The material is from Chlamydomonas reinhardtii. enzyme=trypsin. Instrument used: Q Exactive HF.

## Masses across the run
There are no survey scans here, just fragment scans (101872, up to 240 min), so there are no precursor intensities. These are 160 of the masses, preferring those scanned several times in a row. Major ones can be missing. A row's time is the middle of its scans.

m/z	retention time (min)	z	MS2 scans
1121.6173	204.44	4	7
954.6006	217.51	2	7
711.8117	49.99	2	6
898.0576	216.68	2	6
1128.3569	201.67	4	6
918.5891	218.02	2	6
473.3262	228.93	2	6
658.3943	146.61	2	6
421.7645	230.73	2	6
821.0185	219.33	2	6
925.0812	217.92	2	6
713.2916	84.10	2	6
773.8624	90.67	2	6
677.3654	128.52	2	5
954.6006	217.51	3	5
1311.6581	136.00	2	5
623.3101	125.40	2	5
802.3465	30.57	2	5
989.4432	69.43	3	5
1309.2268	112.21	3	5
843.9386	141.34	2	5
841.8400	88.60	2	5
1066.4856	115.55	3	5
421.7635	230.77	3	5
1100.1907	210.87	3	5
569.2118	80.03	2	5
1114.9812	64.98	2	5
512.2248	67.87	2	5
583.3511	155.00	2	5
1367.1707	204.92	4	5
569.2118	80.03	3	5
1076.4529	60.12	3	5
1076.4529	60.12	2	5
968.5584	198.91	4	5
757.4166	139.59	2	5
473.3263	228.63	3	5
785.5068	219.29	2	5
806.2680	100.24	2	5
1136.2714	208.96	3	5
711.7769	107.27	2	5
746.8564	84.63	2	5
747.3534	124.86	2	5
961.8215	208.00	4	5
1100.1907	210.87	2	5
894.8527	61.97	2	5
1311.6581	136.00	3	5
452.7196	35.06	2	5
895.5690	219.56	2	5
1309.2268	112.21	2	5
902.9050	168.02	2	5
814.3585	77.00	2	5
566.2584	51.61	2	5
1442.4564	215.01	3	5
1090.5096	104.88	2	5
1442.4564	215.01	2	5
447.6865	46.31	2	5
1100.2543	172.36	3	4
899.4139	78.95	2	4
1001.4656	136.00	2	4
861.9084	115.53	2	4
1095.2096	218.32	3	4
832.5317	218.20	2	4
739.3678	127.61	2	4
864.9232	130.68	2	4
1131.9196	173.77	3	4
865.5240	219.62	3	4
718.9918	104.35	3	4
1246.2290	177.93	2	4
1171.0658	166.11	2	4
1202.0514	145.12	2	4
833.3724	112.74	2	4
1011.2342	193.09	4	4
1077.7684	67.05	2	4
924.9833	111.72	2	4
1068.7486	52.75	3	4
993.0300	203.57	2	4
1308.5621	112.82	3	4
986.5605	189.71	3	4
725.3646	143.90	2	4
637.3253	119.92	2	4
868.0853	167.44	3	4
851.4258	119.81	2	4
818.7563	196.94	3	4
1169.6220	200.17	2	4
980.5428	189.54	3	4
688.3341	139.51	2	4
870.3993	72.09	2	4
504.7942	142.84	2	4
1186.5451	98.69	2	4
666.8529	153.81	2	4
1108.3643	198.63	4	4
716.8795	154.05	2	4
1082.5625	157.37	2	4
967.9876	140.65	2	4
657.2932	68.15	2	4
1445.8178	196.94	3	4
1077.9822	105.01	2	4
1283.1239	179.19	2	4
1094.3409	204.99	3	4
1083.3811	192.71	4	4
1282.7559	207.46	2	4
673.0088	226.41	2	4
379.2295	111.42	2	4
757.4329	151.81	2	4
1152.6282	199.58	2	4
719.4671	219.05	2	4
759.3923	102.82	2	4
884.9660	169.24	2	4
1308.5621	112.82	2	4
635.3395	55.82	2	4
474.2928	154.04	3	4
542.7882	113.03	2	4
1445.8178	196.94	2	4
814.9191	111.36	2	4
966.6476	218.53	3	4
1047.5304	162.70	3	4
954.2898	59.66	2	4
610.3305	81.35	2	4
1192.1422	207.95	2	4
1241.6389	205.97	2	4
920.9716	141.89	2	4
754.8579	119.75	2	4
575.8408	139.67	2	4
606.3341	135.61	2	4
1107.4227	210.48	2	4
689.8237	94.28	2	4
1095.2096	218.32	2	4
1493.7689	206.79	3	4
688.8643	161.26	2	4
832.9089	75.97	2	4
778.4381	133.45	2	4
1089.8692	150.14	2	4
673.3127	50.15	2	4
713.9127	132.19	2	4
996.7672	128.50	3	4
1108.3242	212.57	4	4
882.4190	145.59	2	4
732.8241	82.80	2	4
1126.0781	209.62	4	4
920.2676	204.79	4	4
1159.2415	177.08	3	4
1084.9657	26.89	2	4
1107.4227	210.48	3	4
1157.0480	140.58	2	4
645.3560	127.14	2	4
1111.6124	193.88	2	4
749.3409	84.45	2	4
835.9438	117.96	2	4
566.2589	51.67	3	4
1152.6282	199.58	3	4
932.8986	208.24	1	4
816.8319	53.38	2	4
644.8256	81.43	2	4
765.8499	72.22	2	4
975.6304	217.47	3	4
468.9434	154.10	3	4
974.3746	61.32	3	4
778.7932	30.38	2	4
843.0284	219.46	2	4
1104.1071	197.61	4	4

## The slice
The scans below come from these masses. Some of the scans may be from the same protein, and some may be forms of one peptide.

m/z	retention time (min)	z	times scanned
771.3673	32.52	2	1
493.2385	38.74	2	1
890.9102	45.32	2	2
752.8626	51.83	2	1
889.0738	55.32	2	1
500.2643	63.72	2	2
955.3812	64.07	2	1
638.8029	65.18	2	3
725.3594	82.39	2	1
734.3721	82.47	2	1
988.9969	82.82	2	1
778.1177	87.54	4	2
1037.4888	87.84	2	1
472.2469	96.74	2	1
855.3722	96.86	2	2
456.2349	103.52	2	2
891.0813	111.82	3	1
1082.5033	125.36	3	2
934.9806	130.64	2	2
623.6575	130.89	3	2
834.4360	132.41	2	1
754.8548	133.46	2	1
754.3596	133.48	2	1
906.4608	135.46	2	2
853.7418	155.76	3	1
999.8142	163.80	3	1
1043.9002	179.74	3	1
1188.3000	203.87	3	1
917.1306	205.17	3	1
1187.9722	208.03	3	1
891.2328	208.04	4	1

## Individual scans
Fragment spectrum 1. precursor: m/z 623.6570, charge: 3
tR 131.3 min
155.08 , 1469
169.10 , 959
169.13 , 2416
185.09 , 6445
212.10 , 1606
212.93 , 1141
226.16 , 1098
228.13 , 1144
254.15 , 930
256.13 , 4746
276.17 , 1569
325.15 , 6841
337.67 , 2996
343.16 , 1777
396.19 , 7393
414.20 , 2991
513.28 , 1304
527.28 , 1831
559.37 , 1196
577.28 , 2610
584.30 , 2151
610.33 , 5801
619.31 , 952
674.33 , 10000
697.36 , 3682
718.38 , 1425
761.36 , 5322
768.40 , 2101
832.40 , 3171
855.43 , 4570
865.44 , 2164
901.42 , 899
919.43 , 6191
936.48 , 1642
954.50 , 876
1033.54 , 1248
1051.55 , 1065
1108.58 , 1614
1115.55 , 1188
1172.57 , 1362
Leading candidate: [Acetyl]-AAASALGLGPVSASPPAM[Oxidation]SR
Confidence: 99%
Competing matches: n/a
Peak annotations: 577.28 (y5) | 674.33 (y6 +P) | 337.67 (y6 2+) | 761.36 (y7 +S) | 832.40 (y8 +A) | 919.43 (y9 +S) | 1115.55 (y11 +PV) | 1172.57 (y12 +G) | 185.09 (b2 +[Acetyl]-AA) | 256.13 (b3 +A) | 343.16 (b4 +S) | 414.20 (b5 +A) | 527.28 (b6 +L) | 584.30 (b7 +G) | 513.28 (y5-CH4SO) | 610.33 (y6-CH4SO) | 697.36 (y7-CH4SO) | 768.40 (y8-CH4SO) | 855.43 (y9-CH4SO) | 901.42 (y9-H2O) | 954.50 (y10-CH4SO) | 1051.55 (y11-CH4SO) | 1108.58 (y12-CH4SO) | 325.15 (b4-H2O) | 396.19 (b5-H2O) | 228.13 (a3) | 155.08 (GP internal) | 169.10 (PA internal) | 254.15 (GPV internal)

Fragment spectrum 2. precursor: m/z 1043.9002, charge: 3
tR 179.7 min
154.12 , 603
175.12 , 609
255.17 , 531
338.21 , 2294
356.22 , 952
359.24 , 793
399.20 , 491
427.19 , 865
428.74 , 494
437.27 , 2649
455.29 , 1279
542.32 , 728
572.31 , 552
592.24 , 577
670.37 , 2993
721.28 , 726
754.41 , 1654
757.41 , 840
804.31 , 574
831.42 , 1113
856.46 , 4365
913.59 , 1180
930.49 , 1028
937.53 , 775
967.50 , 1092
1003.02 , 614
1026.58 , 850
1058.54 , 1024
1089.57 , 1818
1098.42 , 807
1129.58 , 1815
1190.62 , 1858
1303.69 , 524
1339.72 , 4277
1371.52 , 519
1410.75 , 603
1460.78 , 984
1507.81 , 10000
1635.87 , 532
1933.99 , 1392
Leading candidate: none found

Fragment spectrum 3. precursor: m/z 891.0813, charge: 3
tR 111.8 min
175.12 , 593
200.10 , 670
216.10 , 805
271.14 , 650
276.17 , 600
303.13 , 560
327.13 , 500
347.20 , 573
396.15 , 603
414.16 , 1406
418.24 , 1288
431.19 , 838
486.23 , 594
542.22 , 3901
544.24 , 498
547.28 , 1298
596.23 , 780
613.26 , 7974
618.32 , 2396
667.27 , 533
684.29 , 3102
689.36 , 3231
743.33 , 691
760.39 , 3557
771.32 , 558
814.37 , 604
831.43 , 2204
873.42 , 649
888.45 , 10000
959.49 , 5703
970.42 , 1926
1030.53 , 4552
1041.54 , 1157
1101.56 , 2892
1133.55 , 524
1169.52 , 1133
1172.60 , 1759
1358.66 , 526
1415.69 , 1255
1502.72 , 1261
Leading candidate: [Gln->pyro-Glu]-QSSQQAASQAQASGGEAAAAGAAAAEAATR
Confidence: 99%
Competing matches: n/a
Peak annotations: 175.12 (y1 +R) | 276.17 (y2 +T) | 347.20 (y3 +A) | 418.24 (y4 +A) | 547.28 (y5 +E) | 618.32 (y6 +A) | 689.36 (y7 +A) | 760.39 (y8 +A) | 831.43 (y9 +A) | 888.45 (y10 +G) | 959.49 (y11 +A) | 1030.53 (y12 +A) | 1101.56 (y13 +A) | 1172.60 (y14 +A) | 1358.66 (y16 +GE) | 1415.69 (y17 +G) | 1502.72 (y18 +S) | 414.16 (b4) | 542.22 (b5 +Q) | 613.26 (b6 +A) | 684.29 (b7 +A) | 771.32 (b8 +S) | 970.42 (b10 +QA) | 1169.52 (b12 +QA) | 396.15 (b4-H2O) | 596.23 (b6-NH3) | 667.27 (b7-NH3) | 743.33 (a8) | 200.10 (QA internal) | 216.10 (SQ internal) | 271.14 (QAA internal) | 303.13 (SSQ internal) | 431.19 (SSQQ internal)

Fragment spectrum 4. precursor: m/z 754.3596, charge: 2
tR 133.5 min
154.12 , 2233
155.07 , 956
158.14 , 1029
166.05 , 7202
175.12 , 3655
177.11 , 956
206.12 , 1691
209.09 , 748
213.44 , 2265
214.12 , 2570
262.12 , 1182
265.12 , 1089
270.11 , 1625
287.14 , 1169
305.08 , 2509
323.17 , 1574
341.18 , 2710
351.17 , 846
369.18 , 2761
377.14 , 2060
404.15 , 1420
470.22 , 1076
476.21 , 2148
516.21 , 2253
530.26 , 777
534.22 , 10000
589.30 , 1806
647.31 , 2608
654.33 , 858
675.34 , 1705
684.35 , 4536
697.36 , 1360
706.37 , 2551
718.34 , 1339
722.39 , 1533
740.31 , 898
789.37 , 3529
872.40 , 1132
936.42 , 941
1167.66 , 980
Leading candidate: VNFDVTGQLPDGVM[Oxidation]
Confidence: 90%
Competing matches: n/a
Peak annotations: 166.05 (y1 +M[Oxidation]) | 265.12 (y2 +V) | 534.22 (y5 +PDG) | 647.31 (y6 +L) | 214.12 (b2 +VN) | 476.21 (b4 +FD) | 470.22 (y5-CH4SO) | 516.21 (y5-H2O) | 270.11 (PDG internal) | 287.14 (TGQ internal) | 369.18 (PDGV internal) | 377.14 (NFD internal)

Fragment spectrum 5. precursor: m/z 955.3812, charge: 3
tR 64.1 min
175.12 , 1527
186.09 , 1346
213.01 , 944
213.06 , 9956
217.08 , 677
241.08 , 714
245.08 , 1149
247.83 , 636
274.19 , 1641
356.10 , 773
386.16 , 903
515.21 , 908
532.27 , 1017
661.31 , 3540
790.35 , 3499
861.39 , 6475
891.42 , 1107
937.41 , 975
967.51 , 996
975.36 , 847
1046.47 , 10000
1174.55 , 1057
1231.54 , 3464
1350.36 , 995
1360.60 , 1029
Leading candidate: AGQEEESEDGVEDEEGQGQAEEEEVR
Confidence: 99%
Competing matches: n/a
Peak annotations: 175.12 (y1 +R) | 274.19 (y2 +V) | 532.27 (y4 +EE) | 661.31 (y5 +E) | 790.35 (y6 +E) | 861.39 (y7 +A) | 1046.47 (y9 +GQ) | 1174.55 (y10 +Q) | 1231.54 (y11 +G) | 1360.60 (y12 +E) | 386.16 (b4) | 515.21 (b5 +E) | 975.36 (b9) | 186.09 (GQ internal) | 217.08 (ES internal) | 245.08 (ED internal)

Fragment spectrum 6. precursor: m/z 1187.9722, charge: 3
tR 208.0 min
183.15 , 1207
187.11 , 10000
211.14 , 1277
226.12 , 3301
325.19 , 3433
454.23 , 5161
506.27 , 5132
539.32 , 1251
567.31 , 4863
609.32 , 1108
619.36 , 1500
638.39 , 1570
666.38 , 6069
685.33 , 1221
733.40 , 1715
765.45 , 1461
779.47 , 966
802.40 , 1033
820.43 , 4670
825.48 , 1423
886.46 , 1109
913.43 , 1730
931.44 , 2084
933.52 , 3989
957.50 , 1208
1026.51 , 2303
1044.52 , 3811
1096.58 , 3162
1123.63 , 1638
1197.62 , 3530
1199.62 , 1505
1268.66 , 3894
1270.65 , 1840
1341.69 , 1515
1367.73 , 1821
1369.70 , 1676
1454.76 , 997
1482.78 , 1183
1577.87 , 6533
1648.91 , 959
Leading candidate: VESGSLSAAELPEVLFATQAANGAALLVPQVELVPA
Confidence: 60%
Competing matches: something unlisted, probability 40%
Peak annotations: 187.11 (y2 +PA) | 802.40 (b9) | 931.44 (b10 +E) | 1044.52 (b11 +L) | 1369.70 (b14 +PEV) | 1482.78 (b15 +L) | 913.43 (b10-H2O) | 1026.51 (b11-H2O) | 1341.69 (a14) | 325.19 (VPQ internal) | 454.23 (PQVE internal) | 567.31 (PQVEL internal) | 666.38 (PQVELV internal)

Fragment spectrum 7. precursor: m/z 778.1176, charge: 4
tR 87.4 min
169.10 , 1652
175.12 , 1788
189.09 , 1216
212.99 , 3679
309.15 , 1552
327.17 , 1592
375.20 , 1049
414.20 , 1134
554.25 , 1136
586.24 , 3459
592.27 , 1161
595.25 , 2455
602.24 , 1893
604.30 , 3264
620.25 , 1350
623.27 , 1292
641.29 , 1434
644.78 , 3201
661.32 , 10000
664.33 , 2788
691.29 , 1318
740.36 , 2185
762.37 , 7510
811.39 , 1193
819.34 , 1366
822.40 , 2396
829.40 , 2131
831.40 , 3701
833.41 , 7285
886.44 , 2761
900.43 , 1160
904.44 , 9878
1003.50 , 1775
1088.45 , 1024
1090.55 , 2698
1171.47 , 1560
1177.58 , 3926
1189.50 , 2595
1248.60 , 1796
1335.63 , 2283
Leading candidate: TSDSSAAAQADTTVAAPASASASSVAATGGTAAER
Confidence: 99%
Competing matches: n/a
Peak annotations: 175.12 (y1 +R) | 375.20 (y3 +AE) | 604.30 (y6 +GTA) | 661.32 (y7 +G) | 762.37 (y8 +T) | 833.41 (y9 +A) | 904.44 (y10 +A) | 1003.50 (y11 +V) | 1090.55 (y12 +S) | 1177.58 (y13 +S) | 1248.60 (y14 +A) | 1335.63 (y15 +S) | 831.40 (y19 2+) | 189.09 (b2 +TS) | 620.25 (b7) | 691.29 (b8 +A) | 819.34 (b9 +Q) | 886.44 (y10-H2O) | 822.40 (y19-H2O 2+) | 602.24 (b7-H2O) | 1088.45 (b12-H2O) | 1189.50 (b13-H2O) | 169.10 (AP internal) | 327.17 (APAS internal) | 414.20 (PASAS internal)

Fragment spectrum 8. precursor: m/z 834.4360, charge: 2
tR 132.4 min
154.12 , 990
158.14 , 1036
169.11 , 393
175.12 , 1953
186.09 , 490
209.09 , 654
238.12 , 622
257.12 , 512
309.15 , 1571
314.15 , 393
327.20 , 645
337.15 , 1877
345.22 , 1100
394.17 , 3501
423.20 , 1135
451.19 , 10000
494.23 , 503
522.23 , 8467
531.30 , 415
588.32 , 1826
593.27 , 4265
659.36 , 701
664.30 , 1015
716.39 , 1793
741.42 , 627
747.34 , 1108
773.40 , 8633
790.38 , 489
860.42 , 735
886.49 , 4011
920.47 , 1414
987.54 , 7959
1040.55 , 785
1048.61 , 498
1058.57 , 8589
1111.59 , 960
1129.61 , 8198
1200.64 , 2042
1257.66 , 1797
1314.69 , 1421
Leading candidate: QPGAGGAAATLGGAGWAVR
Confidence: 99%
Competing matches: n/a
Peak annotations: 175.12 (y1 +R) | 345.22 (y3 +AV) | 531.30 (y4 +W) | 588.32 (y5 +G) | 659.36 (y6 +A) | 716.39 (y7 +G) | 773.40 (y8 +G) | 886.49 (y9 +L) | 987.54 (y10 +T) | 1058.57 (y11 +A) | 1129.61 (y12 +A) | 1200.64 (y13 +A) | 1257.66 (y14 +G) | 1314.69 (y15 +G) | 1040.55 (y11-H2O) | 1111.59 (y12-H2O) | 209.09 (b2-NH3) | 337.15 (b4-NH3) | 394.17 (b5-NH3) | 451.19 (b6-NH3) | 522.23 (b7-NH3) | 593.27 (b8-NH3) | 664.30 (b9-NH3) | 186.09 (GAG internal) | 257.12 (AGGA internal)

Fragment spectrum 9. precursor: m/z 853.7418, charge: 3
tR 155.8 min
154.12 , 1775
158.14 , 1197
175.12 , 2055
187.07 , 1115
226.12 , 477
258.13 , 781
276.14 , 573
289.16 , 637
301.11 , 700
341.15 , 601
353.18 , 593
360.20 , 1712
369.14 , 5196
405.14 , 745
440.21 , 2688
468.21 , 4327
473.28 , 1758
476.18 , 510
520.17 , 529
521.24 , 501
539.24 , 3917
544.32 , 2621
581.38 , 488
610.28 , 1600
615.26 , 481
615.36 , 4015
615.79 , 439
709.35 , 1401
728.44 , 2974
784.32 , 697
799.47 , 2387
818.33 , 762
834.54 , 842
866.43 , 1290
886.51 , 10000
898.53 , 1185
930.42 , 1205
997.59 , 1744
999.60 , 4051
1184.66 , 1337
Leading candidate: QAADVAAM[Oxidation]DADGGDAGQISALAALANR
Confidence: 90%
Competing matches: n/a
Peak annotations: 175.12 (y1 +R) | 289.16 (y2 +N) | 360.20 (y3 +A) | 473.28 (y4 +L) | 544.32 (y5 +A) | 615.36 (y6 +A) | 728.44 (y7 +L) | 799.47 (y8 +A) | 886.51 (y9 +S) | 999.60 (y10 +I) | 1184.66 (y12 +GQ) | 369.14 (b4-NH3) | 468.21 (b5-NH3) | 539.24 (b6-NH3) | 610.28 (b7-NH3) | 187.07 (AD internal) | 301.11 (ADGG internal) | 405.14 (AAM[Oxidation]D internal)

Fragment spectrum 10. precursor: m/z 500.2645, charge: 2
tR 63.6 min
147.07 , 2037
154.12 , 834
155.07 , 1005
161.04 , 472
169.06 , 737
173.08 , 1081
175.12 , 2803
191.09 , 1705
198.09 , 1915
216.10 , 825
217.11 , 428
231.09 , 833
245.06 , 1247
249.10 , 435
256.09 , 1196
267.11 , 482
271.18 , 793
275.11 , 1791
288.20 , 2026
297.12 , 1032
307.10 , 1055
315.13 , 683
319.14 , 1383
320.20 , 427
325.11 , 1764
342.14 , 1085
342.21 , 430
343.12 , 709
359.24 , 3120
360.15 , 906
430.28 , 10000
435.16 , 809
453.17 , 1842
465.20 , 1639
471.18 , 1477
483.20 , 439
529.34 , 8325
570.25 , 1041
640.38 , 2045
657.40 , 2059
Leading candidate: [Gln->pyro-Glu]-QGSSQVAALR
Confidence: 99%
Competing matches: n/a
Peak annotations: 175.12 (y1 +R) | 288.20 (y2 +L) | 359.24 (y3 +A) | 430.28 (y4 +A) | 529.34 (y5 +V) | 657.40 (y6 +Q) | 256.09 (b3 +[Gln->pyro-Glu]-QGS) | 343.12 (b4 +S) | 471.18 (b5 +Q) | 570.25 (b6 +V) | 271.18 (y2-NH3) | 342.21 (y3-NH3) | 640.38 (y6-NH3) | 325.11 (b4-H2O) | 453.17 (b5-H2O) | 315.13 (a4) | 198.09 (SQ-H2O internal) | 216.10 (SQ internal) | 360.15 (GSSQ internal)

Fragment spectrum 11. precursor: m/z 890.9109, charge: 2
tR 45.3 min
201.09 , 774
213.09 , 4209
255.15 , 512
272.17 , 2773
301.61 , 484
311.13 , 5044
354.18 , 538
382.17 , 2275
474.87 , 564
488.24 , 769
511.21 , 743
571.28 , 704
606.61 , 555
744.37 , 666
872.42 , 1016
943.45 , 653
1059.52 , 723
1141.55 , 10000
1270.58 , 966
Leading candidate: [Gln->pyro-Glu]-QAQAEEPTAQQQSEPR
Confidence: 99%
Competing matches: n/a
Peak annotations: 272.17 (y2 +PR) | 488.24 (y4 +SE) | 744.37 (y6 +QQ) | 872.42 (y7 +Q) | 943.45 (y8 +A) | 1141.55 (y10 +PT) | 571.28 (y10 2+) | 1270.58 (y11 +E) | 311.13 (b3 +[Gln->pyro-Glu]-QAQ) | 382.17 (b4 +A) | 511.21 (b5 +E) | 255.15 (y2-NH3) | 201.09 (AE internal)

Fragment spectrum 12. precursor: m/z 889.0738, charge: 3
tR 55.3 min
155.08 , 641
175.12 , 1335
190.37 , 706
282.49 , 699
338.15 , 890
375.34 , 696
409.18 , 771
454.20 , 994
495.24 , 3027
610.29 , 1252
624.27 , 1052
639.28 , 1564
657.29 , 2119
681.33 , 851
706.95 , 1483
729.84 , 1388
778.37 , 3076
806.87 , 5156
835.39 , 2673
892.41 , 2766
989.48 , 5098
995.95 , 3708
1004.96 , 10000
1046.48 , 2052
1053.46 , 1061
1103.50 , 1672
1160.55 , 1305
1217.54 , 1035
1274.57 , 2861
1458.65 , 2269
Leading candidate: AGAGGSAGQPGAGGGPGPSGGGGGPGGPAGSYQR
Confidence: 90%
Competing matches: n/a
Peak annotations: 175.12 (y1 +R) | 610.29 (y5) | 681.33 (y6 +A) | 778.37 (y7 +P) | 835.39 (y8 +G) | 892.41 (y9 +G) | 989.48 (y10 +P) | 495.24 (y10 2+) | 1046.48 (y11 +G) | 1103.50 (y12 +G) | 1160.55 (y13 +G) | 1217.54 (y14 +G) | 1274.57 (y15 +G) | 1458.65 (y17 +PS) | 729.84 (y17 2+) | 806.87 (y19 2+ +PG) | 1004.96 (y25 2+) | 657.29 (b9) | 1053.46 (b15) | 995.95 (y25-H2O 2+) | 454.20 (b7-H2O) | 639.28 (b9-H2O) | 155.08 (PG internal)

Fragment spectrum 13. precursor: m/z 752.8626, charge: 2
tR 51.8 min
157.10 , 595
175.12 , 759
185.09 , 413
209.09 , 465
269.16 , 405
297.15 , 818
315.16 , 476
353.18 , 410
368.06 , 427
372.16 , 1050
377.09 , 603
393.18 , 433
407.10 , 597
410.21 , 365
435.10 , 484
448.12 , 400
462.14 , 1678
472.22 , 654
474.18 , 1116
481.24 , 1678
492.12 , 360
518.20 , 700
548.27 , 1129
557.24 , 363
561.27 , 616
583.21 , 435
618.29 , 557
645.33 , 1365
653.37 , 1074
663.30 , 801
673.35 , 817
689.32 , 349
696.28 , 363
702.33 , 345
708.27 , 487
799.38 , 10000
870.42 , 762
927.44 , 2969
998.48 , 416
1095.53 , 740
Leading candidate: QPPSPAGAPGGAGGGGGGR
Confidence: 90%
Competing matches: n/a
Peak annotations: 175.12 (y1 +R) | 702.33 (y10) | 799.38 (y11 +P) | 870.42 (y12 +A) | 927.44 (y13 +G) | 998.48 (y14 +A) | 1095.53 (y15 +P) | 548.27 (y15 2+) | 410.21 (b4) | 209.09 (b2-NH3) | 393.18 (b4-NH3) | 561.27 (b6-NH3) | 618.29 (b7-NH3) | 689.32 (b8-NH3) | 157.10 (PS-CO internal) | 185.09 (PS internal) | 297.15 (PAGA internal) | 353.18 (PSPA internal) | 481.24 (PSPAGA internal)

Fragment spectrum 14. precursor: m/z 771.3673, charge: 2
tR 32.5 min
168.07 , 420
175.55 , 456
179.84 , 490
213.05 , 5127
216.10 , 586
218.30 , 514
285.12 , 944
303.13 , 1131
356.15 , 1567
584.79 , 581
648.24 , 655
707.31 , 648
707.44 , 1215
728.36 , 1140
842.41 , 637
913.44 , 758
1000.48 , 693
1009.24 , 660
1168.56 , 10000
Leading candidate: TNSAPASANPAQEGAR
Confidence: 90%
Competing matches: n/a
Peak annotations: 728.36 (y7) | 842.41 (y8 +N) | 913.44 (y9 +A) | 1000.48 (y10 +S) | 1168.56 (y12 +PA) | 584.79 (y12 2+) | 216.10 (b2 +TN) | 303.13 (b3 +S) | 285.12 (b3-H2O) | 356.15 (b4-H2O)

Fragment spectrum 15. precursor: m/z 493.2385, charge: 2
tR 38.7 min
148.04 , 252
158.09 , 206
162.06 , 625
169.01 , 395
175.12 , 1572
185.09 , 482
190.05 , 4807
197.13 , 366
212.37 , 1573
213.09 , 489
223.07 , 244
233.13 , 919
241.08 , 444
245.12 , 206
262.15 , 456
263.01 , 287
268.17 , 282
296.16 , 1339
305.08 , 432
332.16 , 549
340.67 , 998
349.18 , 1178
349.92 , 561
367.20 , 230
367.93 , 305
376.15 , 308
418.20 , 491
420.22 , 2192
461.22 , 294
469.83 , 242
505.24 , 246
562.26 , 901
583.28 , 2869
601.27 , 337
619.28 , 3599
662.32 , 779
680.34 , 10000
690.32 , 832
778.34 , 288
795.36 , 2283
Leading candidate: [Gln->pyro-Glu]-QIAAGGSGADR
Confidence: 99%
Competing matches: n/a
Peak annotations: 175.12 (y1 +R) | 418.20 (y4 +GAD) | 505.24 (y5 +S) | 562.26 (y6 +G) | 619.28 (y7 +G) | 690.32 (y8 +A) | 296.16 (b3 +[Gln->pyro-Glu]-QIA) | 367.20 (b4 +A) | 158.09 (y1-NH3) | 601.27 (y7-H2O) | 349.18 (b4-H2O) | 197.13 (a2) | 268.17 (a3)

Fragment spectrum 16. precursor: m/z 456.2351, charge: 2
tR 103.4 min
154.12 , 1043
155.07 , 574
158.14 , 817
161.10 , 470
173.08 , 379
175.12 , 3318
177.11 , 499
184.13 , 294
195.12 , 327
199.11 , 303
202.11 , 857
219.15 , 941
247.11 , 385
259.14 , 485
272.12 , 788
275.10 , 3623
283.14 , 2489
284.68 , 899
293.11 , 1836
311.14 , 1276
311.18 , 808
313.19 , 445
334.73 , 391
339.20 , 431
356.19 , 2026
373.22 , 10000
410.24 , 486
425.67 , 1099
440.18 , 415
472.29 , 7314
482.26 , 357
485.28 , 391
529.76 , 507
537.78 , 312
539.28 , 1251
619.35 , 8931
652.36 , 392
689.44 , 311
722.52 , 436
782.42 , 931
Leading candidate: [Acetyl]-SYFVPTR
Confidence: 99%
Competing matches: n/a
Peak annotations: 175.12 (y1 +R) | 373.22 (y3 +PT) | 472.29 (y4 +V) | 619.35 (y5 +F) | 782.42 (y6 +Y) | 293.11 (b2 +[Acetyl]-SY) | 440.18 (b3 +F) | 259.14 (y2-NH3) | 356.19 (y3-NH3) | 275.10 (b2-H2O) | 199.11 (PT internal) | 283.14 (YF-CO internal) | 311.14 (YF internal)

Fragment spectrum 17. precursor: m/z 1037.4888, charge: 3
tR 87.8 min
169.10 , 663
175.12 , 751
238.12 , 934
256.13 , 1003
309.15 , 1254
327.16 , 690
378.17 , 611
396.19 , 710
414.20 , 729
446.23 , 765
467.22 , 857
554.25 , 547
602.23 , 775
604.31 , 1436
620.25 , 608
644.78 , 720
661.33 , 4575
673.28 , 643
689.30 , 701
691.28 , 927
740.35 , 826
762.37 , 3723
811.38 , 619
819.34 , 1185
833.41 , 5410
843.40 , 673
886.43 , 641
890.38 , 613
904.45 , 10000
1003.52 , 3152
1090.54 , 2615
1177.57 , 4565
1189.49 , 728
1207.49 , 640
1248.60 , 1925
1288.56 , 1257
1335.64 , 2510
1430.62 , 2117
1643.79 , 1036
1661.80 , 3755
Leading candidate: TSDSSAAAQADTTVAAPASASASSVAATGGTAAER selected as M+1
Confidence: 99%
Competing matches: n/a
Peak annotations: 175.12 (y1 +R) | 446.23 (y4 +AAE) | 604.31 (y6 +GT) | 661.33 (y7 +G) | 762.37 (y8 +T) | 833.41 (y9 +A) | 904.45 (y10 +A) | 1003.52 (y11 +V) | 1090.54 (y12 +S) | 1177.57 (y13 +S) | 1248.60 (y14 +A) | 1335.64 (y15 +S) | 1661.80 (y19) | 620.25 (b7) | 691.28 (b8 +A) | 819.34 (b9 +Q) | 890.38 (b10 +A) | 1207.49 (b13 +DTT) | 886.43 (y10-H2O) | 1643.79 (y19-H2O) | 602.23 (b7-H2O) | 673.28 (b8-H2O) | 1189.49 (b13-H2O) | 1288.56 (b14-H2O) | 1430.62 (b16-H2O) | 169.10 (AP internal) | 238.12 (PAS-H2O internal) | 256.13 (PAS internal) | 327.16 (APAS internal) | 414.20 (PASAS internal)

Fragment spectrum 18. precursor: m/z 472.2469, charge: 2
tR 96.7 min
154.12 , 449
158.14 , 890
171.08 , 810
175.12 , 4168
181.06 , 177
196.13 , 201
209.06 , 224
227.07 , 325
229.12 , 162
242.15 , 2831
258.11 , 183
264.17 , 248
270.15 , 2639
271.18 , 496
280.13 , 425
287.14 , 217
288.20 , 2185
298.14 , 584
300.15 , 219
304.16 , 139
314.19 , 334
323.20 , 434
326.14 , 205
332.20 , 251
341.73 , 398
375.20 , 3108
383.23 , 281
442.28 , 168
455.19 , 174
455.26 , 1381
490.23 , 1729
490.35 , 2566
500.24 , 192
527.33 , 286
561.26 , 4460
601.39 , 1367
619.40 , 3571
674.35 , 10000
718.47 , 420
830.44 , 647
Leading candidate: [Acetyl]-AGVLADAER
Confidence: 99%
Competing matches: n/a
Peak annotations: 175.12 (y1 +R) | 304.16 (y2 +E) | 375.20 (y3 +A) | 490.23 (y4 +D) | 561.26 (y5 +A) | 674.35 (y6 +L) | 830.44 (y8 +GV) | 171.08 (b2 +[Acetyl]-AG) | 270.15 (b3 +V) | 383.23 (b4 +L) | 287.14 (y2-NH3) | 242.15 (a3) | 258.11 (ADA internal) | 300.15 (LAD internal)

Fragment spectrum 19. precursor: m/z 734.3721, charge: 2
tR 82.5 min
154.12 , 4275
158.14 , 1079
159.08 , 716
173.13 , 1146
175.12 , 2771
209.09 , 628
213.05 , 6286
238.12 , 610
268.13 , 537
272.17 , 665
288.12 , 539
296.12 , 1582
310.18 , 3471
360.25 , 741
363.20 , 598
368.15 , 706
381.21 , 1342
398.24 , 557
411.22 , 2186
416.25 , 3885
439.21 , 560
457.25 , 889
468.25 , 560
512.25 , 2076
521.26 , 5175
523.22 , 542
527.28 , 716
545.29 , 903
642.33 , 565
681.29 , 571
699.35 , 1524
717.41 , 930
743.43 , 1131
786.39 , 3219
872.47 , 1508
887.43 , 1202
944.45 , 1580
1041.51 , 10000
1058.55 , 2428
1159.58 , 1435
Leading candidate: QPSLPGTSGGGAGGAPR selected as M+1
Confidence: 95%
Competing matches: n/a
Peak annotations: 175.12 (y1 +R) | 272.17 (y2 +P) | 457.25 (y5 +GGA) | 642.33 (y8 +GGA) | 699.35 (y9 +G) | 786.39 (y10 +S) | 887.43 (y11 +T) | 944.45 (y12 +G) | 1041.51 (y13 +P) | 521.26 (y13 2+) | 512.25 (y13-H2O 2+) | 209.09 (b2-NH3) | 296.12 (b3-NH3) | 159.08 (GT internal)

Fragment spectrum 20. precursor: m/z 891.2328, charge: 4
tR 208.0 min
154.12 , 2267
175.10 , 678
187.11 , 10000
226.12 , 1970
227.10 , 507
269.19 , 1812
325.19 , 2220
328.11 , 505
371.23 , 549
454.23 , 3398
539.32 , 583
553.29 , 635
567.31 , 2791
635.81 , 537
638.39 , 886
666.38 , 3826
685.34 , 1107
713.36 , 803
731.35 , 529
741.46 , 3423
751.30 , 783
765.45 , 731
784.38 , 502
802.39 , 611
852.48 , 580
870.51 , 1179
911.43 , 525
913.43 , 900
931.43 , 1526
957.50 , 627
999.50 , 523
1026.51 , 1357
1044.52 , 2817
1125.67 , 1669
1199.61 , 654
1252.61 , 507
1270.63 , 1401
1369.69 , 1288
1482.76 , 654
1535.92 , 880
Leading candidate: VESGSLSAAELPEVLFATQAANGAALLVPQVELVPA
Confidence: 90%
Competing matches: n/a
Peak annotations: 187.11 (y2 +PA) | 852.48 (y8) | 731.35 (b8) | 802.39 (b9 +A) | 931.43 (b10 +E) | 1044.52 (b11 +L) | 1270.63 (b13 +PE) | 1369.69 (b14 +V) | 1482.76 (b15 +L) | 784.38 (b9-H2O) | 913.43 (b10-H2O) | 1026.51 (b11-H2O) | 1252.61 (b13-H2O) | 325.19 (VPQ internal) | 454.23 (PQVE internal) | 567.31 (PQVEL internal) | 666.38 (PQVELV internal)

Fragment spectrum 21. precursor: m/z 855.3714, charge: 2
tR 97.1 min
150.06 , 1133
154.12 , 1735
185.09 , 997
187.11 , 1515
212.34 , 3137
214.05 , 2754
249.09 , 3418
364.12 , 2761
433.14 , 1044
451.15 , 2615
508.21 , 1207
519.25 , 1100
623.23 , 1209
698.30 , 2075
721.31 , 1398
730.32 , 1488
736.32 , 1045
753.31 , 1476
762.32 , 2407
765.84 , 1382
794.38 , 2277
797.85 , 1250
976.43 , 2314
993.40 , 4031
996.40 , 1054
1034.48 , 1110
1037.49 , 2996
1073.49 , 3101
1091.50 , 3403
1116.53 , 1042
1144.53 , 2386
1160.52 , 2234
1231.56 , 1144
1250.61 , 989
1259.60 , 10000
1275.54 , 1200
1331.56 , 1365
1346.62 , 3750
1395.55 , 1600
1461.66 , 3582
Leading candidate: TM[Oxidation]DSPAGGLQLDGNQAP and a sodium ion in place of a proton (+21.982 Da), position not fixed by the fragments
Confidence: 90%
Competing matches: n/a
Peak annotations: 187.11 (y2 +AP) | 623.23 (y6) | 736.32 (y7 +L) | 1034.48 (y10 +GLQ) | 1091.50 (y11 +G) | 1259.60 (y13 +PA) | 1346.62 (y14 +S) | 1461.66 (y15 +D) | 249.09 (b2 +TM[Oxidation]) | 364.12 (b3 +D) | 451.15 (b4 +S) | 1395.55 (b14) | 1073.49 (y11-H2O) | 1144.53 (y12-H2O) | 185.09 (b2-CH4SO) | 433.14 (b4-H2O) | 1160.52 (b12-CH4SO) | 1331.56 (b14-CH4SO)

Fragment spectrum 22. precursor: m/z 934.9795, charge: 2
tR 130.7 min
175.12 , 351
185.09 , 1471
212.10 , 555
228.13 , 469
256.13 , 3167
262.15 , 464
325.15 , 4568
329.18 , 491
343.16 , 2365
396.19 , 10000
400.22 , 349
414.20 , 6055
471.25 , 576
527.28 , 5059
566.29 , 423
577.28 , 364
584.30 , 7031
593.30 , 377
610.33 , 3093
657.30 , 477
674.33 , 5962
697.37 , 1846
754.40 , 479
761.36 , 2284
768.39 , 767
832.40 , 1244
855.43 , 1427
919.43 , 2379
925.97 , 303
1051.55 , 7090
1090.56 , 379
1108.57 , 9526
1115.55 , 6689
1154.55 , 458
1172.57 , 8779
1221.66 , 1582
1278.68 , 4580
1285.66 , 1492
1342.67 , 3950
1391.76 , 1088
The same neutral mass as scan 1, at another charge. Recurring here: scan 1's b7, y5, y6, y7, y8, y9, y11 and y12.
Leading candidate: [Acetyl]-AAASALGLGPVSASPPAM[Oxidation]SR
Confidence: 99%
Competing matches: n/a
Peak annotations: 175.12 (y1 +R) | 262.15 (y2 +S) | 577.28 (y5 +PAM[Oxidation]) | 674.33 (y6 +P) | 761.36 (y7 +S) | 832.40 (y8 +A) | 919.43 (y9 +S) | 1115.55 (y11 +PV) | 1172.57 (y12 +G) | 1285.66 (y13 +L) | 1342.67 (y14 +G) | 185.09 (b2 +[Acetyl]-AA) | 256.13 (b3 +A) | 343.16 (b4 +S) | 414.20 (b5 +A) | 527.28 (b6 +L) | 584.30 (b7 +G) | 754.40 (b9 +LG) | 610.33 (y6-CH4SO) | 657.30 (y6-NH3) | 768.39 (y8-CH4SO) | 855.43 (y9-CH4SO) | 1051.55 (y11-CH4SO) | 1108.57 (y12-CH4SO) | 1154.55 (y12-H2O) | 1221.66 (y13-CH4SO) | 1278.68 (y14-CH4SO) | 1391.76 (y15-CH4SO) | 325.15 (b4-H2O) | 396.19 (b5-H2O) | 566.29 (b7-H2O) | 228.13 (a3) | 925.97 (p-H2O 2+) | 329.18 (SALG internal)

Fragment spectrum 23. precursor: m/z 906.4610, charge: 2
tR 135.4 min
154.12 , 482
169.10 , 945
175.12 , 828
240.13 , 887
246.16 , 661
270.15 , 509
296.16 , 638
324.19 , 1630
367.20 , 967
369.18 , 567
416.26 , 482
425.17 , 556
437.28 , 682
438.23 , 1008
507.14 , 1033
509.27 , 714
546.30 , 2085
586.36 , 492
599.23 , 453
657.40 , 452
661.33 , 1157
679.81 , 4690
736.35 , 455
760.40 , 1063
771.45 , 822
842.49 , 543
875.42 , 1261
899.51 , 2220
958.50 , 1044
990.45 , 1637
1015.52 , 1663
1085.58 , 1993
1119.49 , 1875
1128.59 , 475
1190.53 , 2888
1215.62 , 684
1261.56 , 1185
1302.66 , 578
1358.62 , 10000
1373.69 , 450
Leading candidate: QVLLPAAEDDVDGAATAR
Confidence: 99%
Competing matches: n/a
Peak annotations: 175.12 (y1 +R) | 246.16 (y2 +A) | 546.30 (y6) | 661.33 (y7 +D) | 760.40 (y8 +V) | 875.42 (y9 +D) | 990.45 (y10 +D) | 1119.49 (y11 +E) | 1190.53 (y12 +A) | 1261.56 (y13 +A) | 1358.62 (y14 +P) | 679.81 (y14 2+) | 736.35 (y15 2+ +L) | 324.19 (b3-NH3) | 437.28 (b4-NH3) | 169.10 (PA internal) | 240.13 (PAA internal) | 369.18 (PAAE internal) | 599.23 (PAAEDD internal)

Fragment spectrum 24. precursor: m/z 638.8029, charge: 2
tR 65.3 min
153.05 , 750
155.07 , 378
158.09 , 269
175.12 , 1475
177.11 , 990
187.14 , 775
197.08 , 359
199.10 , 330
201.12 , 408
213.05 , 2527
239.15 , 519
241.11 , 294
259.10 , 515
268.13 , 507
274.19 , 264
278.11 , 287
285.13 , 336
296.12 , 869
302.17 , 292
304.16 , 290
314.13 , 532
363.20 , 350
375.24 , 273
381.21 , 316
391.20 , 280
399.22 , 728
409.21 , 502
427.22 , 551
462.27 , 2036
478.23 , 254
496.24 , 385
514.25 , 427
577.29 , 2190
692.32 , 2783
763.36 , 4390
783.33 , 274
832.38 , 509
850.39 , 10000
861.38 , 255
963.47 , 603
Leading candidate: [Gln->pyro-Glu]-QTTLSADDSTVR
Confidence: 99%
Competing matches: n/a
Peak annotations: 274.19 (y2 +VR) | 375.24 (y3 +T) | 462.27 (y4 +S) | 577.29 (y5 +D) | 692.32 (y6 +D) | 763.36 (y7 +A) | 850.39 (y8 +S) | 963.47 (y9 +L) | 314.13 (b3 +[Gln->pyro-Glu]-QTT) | 427.22 (b4 +L) | 514.25 (b5 +S) | 158.09 (y1-NH3) | 832.38 (y8-H2O) | 296.12 (b3-H2O) | 409.21 (b4-H2O) | 496.24 (b5-H2O) | 399.22 (a4) | 201.12 (LS internal) | 302.17 (TLS internal)

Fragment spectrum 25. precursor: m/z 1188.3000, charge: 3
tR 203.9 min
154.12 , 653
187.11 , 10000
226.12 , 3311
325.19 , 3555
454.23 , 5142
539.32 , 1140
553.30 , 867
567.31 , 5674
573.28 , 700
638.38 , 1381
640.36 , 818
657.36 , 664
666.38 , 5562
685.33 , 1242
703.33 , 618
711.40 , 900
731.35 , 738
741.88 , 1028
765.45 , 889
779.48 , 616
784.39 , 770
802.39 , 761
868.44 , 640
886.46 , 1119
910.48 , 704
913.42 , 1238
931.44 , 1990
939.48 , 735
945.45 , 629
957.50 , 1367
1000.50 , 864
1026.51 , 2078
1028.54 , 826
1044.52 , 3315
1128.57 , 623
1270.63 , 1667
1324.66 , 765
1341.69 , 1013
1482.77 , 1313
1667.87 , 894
Leading candidate: VESGSLSAAELPEVLFATQAAN[Deamidated]GAALLVPQVELVPA
Confidence: 45%
Competing matches: VESGSLSAAELPEVLFATQAANGAALLVPQVELVPA selected as M+1, probability 10%; something unlisted, probability 45%
Peak annotations (best match): 187.11 (y2 +PA) | 573.28 (b6) | 731.35 (b8 +SA) | 802.39 (b9 +A) | 931.44 (b10 +E) | 1044.52 (b11 +L) | 1270.63 (b13 +PE) | 1482.77 (b15 +VL) | 784.39 (b9-H2O) | 913.42 (b10-H2O) | 1026.51 (b11-H2O) | 325.19 (VPQ internal) | 454.23 (PQVE internal) | 567.31 (PQVEL internal) | 657.36 (PEVLFA internal) | 666.38 (PQVELV internal)

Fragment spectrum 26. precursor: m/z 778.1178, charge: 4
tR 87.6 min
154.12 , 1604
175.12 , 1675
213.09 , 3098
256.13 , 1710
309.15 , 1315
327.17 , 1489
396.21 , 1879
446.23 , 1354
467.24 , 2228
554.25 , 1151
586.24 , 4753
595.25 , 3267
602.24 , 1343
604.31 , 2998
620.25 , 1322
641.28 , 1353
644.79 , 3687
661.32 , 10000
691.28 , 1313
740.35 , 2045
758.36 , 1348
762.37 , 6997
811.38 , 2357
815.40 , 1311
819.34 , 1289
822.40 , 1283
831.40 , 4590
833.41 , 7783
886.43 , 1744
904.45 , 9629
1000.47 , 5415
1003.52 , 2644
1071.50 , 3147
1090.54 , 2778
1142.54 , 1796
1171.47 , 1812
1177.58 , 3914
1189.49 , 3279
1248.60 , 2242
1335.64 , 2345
Same precursor as scan 7 and at about the same time. The peaks in common include that scan's y9, y10, y11, y12, y13, y14, y15 and y19 2+.
Leading candidate: TSDSSAAAQADTTVAAPASASASSVAATGGTAAER
Confidence: 90%
Competing matches: n/a
Peak annotations: 175.12 (y1 +R) | 446.23 (y4 +AAE) | 604.31 (y6 +GT) | 661.32 (y7 +G) | 762.37 (y8 +T) | 833.41 (y9 +A) | 904.45 (y10 +A) | 1003.52 (y11 +V) | 1090.54 (y12 +S) | 1177.58 (y13 +S) | 1248.60 (y14 +A) | 1335.64 (y15 +S) | 831.40 (y19 2+) | 620.25 (b7) | 691.28 (b8 +A) | 819.34 (b9 +Q) | 815.40 (y9-H2O) | 886.43 (y10-H2O) | 822.40 (y19-H2O 2+) | 602.24 (b7-H2O) | 1189.49 (b13-H2O) | 256.13 (PAS internal) | 327.17 (APAS internal)

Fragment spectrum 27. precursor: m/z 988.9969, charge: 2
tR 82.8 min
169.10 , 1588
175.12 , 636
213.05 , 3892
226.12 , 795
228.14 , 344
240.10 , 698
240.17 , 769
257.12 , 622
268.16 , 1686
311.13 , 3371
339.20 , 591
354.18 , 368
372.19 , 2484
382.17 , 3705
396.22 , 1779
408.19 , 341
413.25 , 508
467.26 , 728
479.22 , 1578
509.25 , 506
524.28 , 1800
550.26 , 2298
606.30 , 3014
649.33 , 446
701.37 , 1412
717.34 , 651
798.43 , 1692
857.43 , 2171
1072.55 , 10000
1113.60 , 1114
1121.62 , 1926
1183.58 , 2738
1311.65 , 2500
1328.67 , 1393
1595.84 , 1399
Leading candidate: [Gln->pyro-Glu]-QQAAPAVQQPLQQPHPQQ
Confidence: 99%
Competing matches: n/a
Peak annotations: 372.19 (y3 +PQQ) | 509.25 (y4 +H) | 606.30 (y5 +P) | 1072.55 (y9) | 1328.67 (y11 +QQ) | 1595.84 (y14 +PAV) | 798.43 (y14 2+) | 240.10 (b2 +[Gln->pyro-Glu]-QQ) | 311.13 (b3 +A) | 382.17 (b4 +A) | 479.22 (b5 +P) | 550.26 (b6 +A) | 649.33 (b7 +V) | 257.12 (y2-H2O) | 354.18 (y3-H2O) | 717.34 (y6-NH3) | 1183.58 (y10-NH3) | 1311.65 (y11-NH3) | 169.10 (AP internal) | 226.12 (QP internal) | 228.14 (VQ internal) | 268.16 (PAV internal) | 339.20 (QPL internal) | 396.22 (PAVQ internal) | 467.26 (QQPL internal) | 524.28 (PAVQQ internal) | 701.37 (PLQQPH internal)

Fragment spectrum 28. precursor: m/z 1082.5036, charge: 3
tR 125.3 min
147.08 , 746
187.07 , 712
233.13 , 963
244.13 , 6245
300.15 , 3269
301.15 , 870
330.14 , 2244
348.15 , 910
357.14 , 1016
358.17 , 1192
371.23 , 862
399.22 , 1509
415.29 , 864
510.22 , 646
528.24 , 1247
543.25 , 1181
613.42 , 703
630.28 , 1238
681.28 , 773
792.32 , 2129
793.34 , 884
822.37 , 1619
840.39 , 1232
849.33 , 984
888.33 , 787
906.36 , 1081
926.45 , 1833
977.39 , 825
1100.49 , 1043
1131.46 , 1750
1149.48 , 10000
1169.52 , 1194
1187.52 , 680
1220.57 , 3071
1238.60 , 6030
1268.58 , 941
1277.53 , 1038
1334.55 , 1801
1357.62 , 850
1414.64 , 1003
Leading candidate: EGIVPATGSNPGSAPYSVAGVGGAPSGDYSGQGGPQ
Confidence: 90%
Competing matches: n/a
Peak annotations: 147.08 (y1 +Q) | 244.13 (y2 +P) | 301.15 (y3 +G) | 358.17 (y4 +G) | 543.25 (y6 +GQ) | 630.28 (y7 +S) | 793.34 (y8 +Y) | 1149.48 (y12) | 1277.53 (y14 +GA) | 1334.55 (y15 +G) | 187.07 (b2 +EG) | 300.15 (b3 +I) | 399.22 (b4 +V) | 926.45 (b10) | 1238.60 (b14) | 1131.46 (y12-H2O) | 1220.57 (b14-H2O) | 371.23 (a4) | 330.14 (PYS-H2O internal) | 348.15 (PYS internal) | 357.14 (PSGD internal) | 528.24 (PATGSN internal)

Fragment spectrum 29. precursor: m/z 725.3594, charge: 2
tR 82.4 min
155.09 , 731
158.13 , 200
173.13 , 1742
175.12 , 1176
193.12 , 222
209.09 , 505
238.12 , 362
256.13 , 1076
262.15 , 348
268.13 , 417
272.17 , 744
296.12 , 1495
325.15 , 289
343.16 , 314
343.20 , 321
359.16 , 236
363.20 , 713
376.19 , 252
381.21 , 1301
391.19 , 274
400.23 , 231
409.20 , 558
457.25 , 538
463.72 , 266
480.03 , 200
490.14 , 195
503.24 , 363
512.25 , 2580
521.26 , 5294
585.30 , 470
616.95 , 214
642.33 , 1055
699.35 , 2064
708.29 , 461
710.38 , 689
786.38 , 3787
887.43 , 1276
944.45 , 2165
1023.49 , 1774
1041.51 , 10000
Leading candidate: [Gln->pyro-Glu]-QPSLPGTSGGGAGGAPR
Confidence: 99%
Competing matches: n/a
Peak annotations: 175.12 (y1 +R) | 272.17 (y2 +P) | 343.20 (y3 +A) | 400.23 (y4 +G) | 457.25 (y5 +G) | 585.30 (y7 +GA) | 642.33 (y8 +G) | 699.35 (y9 +G) | 786.38 (y10 +S) | 887.43 (y11 +T) | 944.45 (y12 +G) | 1041.51 (y13 +P) | 521.26 (y13 2+) | 209.09 (b2 +[Gln->pyro-Glu]-QP) | 296.12 (b3 +S) | 409.20 (b4 +L) | 463.72 (y12-H2O 2+) | 1023.49 (y13-H2O) | 512.25 (y13-H2O 2+) | 391.19 (b4-H2O) | 268.13 (a3) | 381.21 (a4) | 238.12 (PGT-H2O internal) | 256.13 (PGT internal) | 343.16 (PGTS internal)

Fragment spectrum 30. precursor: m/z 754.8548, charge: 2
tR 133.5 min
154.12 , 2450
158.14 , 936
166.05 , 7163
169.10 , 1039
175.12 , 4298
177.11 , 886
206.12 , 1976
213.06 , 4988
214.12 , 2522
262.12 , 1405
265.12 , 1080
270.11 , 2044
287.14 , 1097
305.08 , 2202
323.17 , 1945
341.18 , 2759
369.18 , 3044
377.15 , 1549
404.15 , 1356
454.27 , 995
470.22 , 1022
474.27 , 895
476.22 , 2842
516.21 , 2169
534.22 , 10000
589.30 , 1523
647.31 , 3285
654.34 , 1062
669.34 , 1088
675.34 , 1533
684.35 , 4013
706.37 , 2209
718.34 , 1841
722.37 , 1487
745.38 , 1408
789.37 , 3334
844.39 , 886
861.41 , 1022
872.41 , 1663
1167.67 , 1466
Leading candidate: VNFDVTGQLPDGVM[Oxidation] selected as M+1
Confidence: 90%
Competing matches: n/a
Peak annotations: 166.05 (y1 +M[Oxidation]) | 265.12 (y2 +V) | 534.22 (y5 +PDG) | 647.31 (y6 +L) | 214.12 (b2 +VN) | 476.22 (b4 +FD) | 861.41 (b8) | 470.22 (y5-CH4SO) | 516.21 (y5-H2O) | 270.11 (PDG internal) | 287.14 (TGQ internal) | 369.18 (PDGV internal) | 377.15 (NFD internal)

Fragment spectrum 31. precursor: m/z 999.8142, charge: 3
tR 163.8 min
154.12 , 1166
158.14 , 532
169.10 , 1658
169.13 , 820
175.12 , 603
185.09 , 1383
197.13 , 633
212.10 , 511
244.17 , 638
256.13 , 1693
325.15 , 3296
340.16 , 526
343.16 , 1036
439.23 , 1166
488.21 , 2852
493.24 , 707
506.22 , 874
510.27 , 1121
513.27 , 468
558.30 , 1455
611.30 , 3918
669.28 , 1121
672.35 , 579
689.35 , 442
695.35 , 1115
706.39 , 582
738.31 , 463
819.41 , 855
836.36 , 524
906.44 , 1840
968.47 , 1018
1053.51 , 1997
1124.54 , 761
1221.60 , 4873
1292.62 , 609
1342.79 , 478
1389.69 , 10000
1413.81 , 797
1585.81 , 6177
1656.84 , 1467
Leading candidate: [Acetyl]-AAASYYSM[Oxidation]PAGNVAPVPAPAFSFNPGTGAR
Confidence: 99%
Competing matches: n/a
Peak annotations: 175.12 (y1 +R) | 558.30 (y6) | 672.35 (y7 +N) | 819.41 (y8 +F) | 906.44 (y9 +S) | 1053.51 (y10 +F) | 1124.54 (y11 +A) | 1221.60 (y12 +P) | 611.30 (y12 2+) | 1292.62 (y13 +A) | 1389.69 (y14 +P) | 695.35 (y14 2+) | 1585.81 (y16 +PV) | 1656.84 (y17 +A) | 185.09 (b2 +[Acetyl]-AA) | 256.13 (b3 +A) | 343.16 (b4 +S) | 506.22 (b5 +Y) | 669.28 (b6 +Y) | 325.15 (b4-H2O) | 488.21 (b5-H2O) | 738.31 (b7-H2O) | 169.10 (PA internal) | 169.13 (PV-CO internal) | 197.13 (PV internal) | 212.10 (NP internal) | 340.16 (PAGN internal) | 439.23 (PAGNV internal) | 510.27 (PAGNVA internal)

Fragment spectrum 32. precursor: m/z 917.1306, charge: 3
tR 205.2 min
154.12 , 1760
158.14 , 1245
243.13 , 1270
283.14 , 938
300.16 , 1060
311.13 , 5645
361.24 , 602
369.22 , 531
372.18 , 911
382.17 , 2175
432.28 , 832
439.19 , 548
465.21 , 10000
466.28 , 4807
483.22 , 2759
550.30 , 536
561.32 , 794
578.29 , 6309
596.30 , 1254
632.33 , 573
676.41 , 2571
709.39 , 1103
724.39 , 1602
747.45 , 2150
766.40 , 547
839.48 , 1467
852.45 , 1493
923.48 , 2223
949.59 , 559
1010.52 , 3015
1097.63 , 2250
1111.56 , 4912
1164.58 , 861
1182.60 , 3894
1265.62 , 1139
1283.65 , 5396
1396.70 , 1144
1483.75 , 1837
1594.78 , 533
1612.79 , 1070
Leading candidate: [Gln->pyro-Glu]-QAQATLLGELEESLTATSAQYEATLK
Confidence: 99%
Competing matches: n/a
Peak annotations: 361.24 (y3 +TLK) | 432.28 (y4 +A) | 561.32 (y5 +E) | 724.39 (y6 +Y) | 852.45 (y7 +Q) | 923.48 (y8 +A) | 1010.52 (y9 +S) | 1111.56 (y10 +T) | 1182.60 (y11 +A) | 1283.65 (y12 +T) | 1483.75 (y14 +SL) | 1612.79 (y15 +E) | 311.13 (b3 +[Gln->pyro-Glu]-QAQ) | 382.17 (b4 +A) | 483.22 (b5 +T) | 596.30 (b6 +L) | 709.39 (b7 +L) | 766.40 (b8 +G) | 1164.58 (y11-H2O) | 1265.62 (y12-H2O) | 1594.78 (y15-H2O) | 465.21 (b5-H2O) | 578.29 (b6-H2O) | 283.14 (a3) | 243.13 (EL internal) | 300.16 (LGE internal) | 372.18 (ELE internal)

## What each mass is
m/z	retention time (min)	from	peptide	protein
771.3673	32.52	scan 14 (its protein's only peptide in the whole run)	TNSAPASANPAQEGAR	MI domain-containing protein (A0A2K3CNL9) (rests on one peptide)
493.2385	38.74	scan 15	[Gln->pyro-Glu]-QIAAGGSGADR	Uncharacterized protein (A0A2K3DT32)
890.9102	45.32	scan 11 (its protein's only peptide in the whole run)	[Gln->pyro-Glu]-QAQAEEPTAQQQSEPR	protein-serine/threonine phosphatase (A0A2K3D4X0) (rests on one peptide)
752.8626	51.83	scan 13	QPPSPAGAPGGAGGGGGGR	Uncharacterized protein (A0A2K3DT32)
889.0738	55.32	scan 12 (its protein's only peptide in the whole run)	AGAGGSAGQPGAGGGPGPSGGGGGPGGPAGSYQR	RRM domain-containing protein (A0A2K3E1R0) (rests on one peptide)
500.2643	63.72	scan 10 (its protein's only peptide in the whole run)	[Gln->pyro-Glu]-QGSSQVAALR	NAD(P)-binding domain-containing protein (A0A2K3D072) (rests on one peptide)
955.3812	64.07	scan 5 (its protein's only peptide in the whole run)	AGQEEESEDGVEDEEGQGQAEEEEVR	Uncharacterized protein (A0A2K3DL37) (rests on one peptide)
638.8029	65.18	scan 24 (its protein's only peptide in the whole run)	[Gln->pyro-Glu]-QTTLSADDSTVR	Uncharacterized protein (A0A2K3D6B3) (rests on one peptide)
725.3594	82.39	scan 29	[Gln->pyro-Glu]-QPSLPGTSGGGAGGAPR	Uncharacterized protein (A0A2K3DT32)
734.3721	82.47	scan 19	QPSLPGTSGGGAGGAPR selected as M+1	Uncharacterized protein (A0A2K3DT32)
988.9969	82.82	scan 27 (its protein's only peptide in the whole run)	[Gln->pyro-Glu]-QQAAPAVQQPLQQPHPQQ	Uncharacterized protein (A0A2K3CRK0) (rests on one peptide)
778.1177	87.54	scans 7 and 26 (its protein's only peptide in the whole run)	TSDSSAAAQADTTVAAPASASASSVAATGGTAAER	Uncharacterized protein (A0A2K3DY90) (rests on one peptide)
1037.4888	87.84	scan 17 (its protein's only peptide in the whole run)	TSDSSAAAQADTTVAAPASASASSVAATGGTAAER selected as M+1	Uncharacterized protein (A0A2K3DY90) (rests on one peptide)
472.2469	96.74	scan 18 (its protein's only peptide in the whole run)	[Acetyl]-AGVLADAER	TOG domain-containing protein (A0A2K3E5R0) (rests on one peptide)
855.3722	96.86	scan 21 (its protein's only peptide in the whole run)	TM[Oxidation]DSPAGGLQLDGNQAP with a sodium ion in place of a proton (+21.982 Da); the site is not settled	shikimate kinase (A0A2K3DA77) (rests on one peptide)
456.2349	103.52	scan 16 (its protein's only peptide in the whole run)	[Acetyl]-SYFVPTR	CBS domain-containing protein (A0A2K3D1M9) (rests on one peptide)
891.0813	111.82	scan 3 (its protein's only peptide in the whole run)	[Gln->pyro-Glu]-QSSQQAASQAQASGGEAAAAGAAAAEAATR	N-acetyltransferase domain-containing protein (A0A2K3E5B0) (rests on one peptide)
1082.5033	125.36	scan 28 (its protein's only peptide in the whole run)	EGIVPATGSNPGSAPYSVAGVGGAPSGDYSGQGGPQ	RRM domain-containing protein (A0A2K3DGR7) (rests on one peptide)
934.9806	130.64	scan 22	[Acetyl]-AAASALGLGPVSASPPAM[Oxidation]SR	tRNA ligase phosphodiesterase domain-containing protein (A0A2K3DLH3)
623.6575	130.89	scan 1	[Acetyl]-AAASALGLGPVSASPPAM[Oxidation]SR	tRNA ligase phosphodiesterase domain-containing protein (A0A2K3DLH3)
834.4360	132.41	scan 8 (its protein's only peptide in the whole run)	QPGAGGAAATLGGAGWAVR	Bacterial surface antigen (D15) domain-containing protein (A0A2K3DRJ6) (rests on one peptide)
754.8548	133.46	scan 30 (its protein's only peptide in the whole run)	VNFDVTGQLPDGVM[Oxidation] selected as M+1	Uncharacterized protein (A0A2K3CT89) (rests on one peptide)
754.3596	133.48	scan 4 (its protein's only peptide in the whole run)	VNFDVTGQLPDGVM[Oxidation]	Uncharacterized protein (A0A2K3CT89) (rests on one peptide)
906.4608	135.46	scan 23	QVLLPAAEDDVDGAATAR	tRNA ligase phosphodiesterase domain-containing protein (A0A2K3DLH3)
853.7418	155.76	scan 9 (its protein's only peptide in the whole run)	QAADVAAM[Oxidation]DADGGDAGQISALAALANR	CP-type G domain-containing protein (A0A2K3D4Y7) (rests on one peptide)
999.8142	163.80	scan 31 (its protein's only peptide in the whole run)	[Acetyl]-AAASYYSM[Oxidation]PAGNVAPVPAPAFSFNPGTGAR	NEF1-like protein (A0A2K3E5V4) (rests on one peptide)
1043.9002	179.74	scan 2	no label	-
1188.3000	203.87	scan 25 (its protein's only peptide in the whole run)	VESGSLSAAELPEVLFATQAAN[Deamidated]GAALLVPQVELVPA (only a guess)	Galactokinase (A0A2K3CR25), if the peptide is right (rests on one peptide)
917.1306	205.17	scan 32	[Gln->pyro-Glu]-QAQATLLGELEESLTATSAQYEATLK	CBM20 domain-containing protein (A0A2K3D7T6)
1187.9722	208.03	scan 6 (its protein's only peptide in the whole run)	VESGSLSAAELPEVLFATQAANGAALLVPQVELVPA (uncertain)	Galactokinase (A0A2K3CR25), if the peptide is right (rests on one peptide)
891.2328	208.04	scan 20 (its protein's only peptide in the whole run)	VESGSLSAAELPEVLFATQAANGAALLVPQVELVPA	Galactokinase (A0A2K3CR25) (rests on one peptide)

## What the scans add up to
- Scans 1, 22 and 23: 2 peptides of tRNA ligase phosphodiesterase domain-containing protein (CHLRE_07g352800v5, A0A2K3DLH3). These scans cover residues 2-21 and 834-851 of its 1396 residues.
- Scans 13, 15, 19 and 29: 3 peptides of Uncharacterized protein (CHLRE_05g239300v5, A0A2K3DT32). These scans cover residues 43-53, 236-254 and 303-319 of its 1246 residues.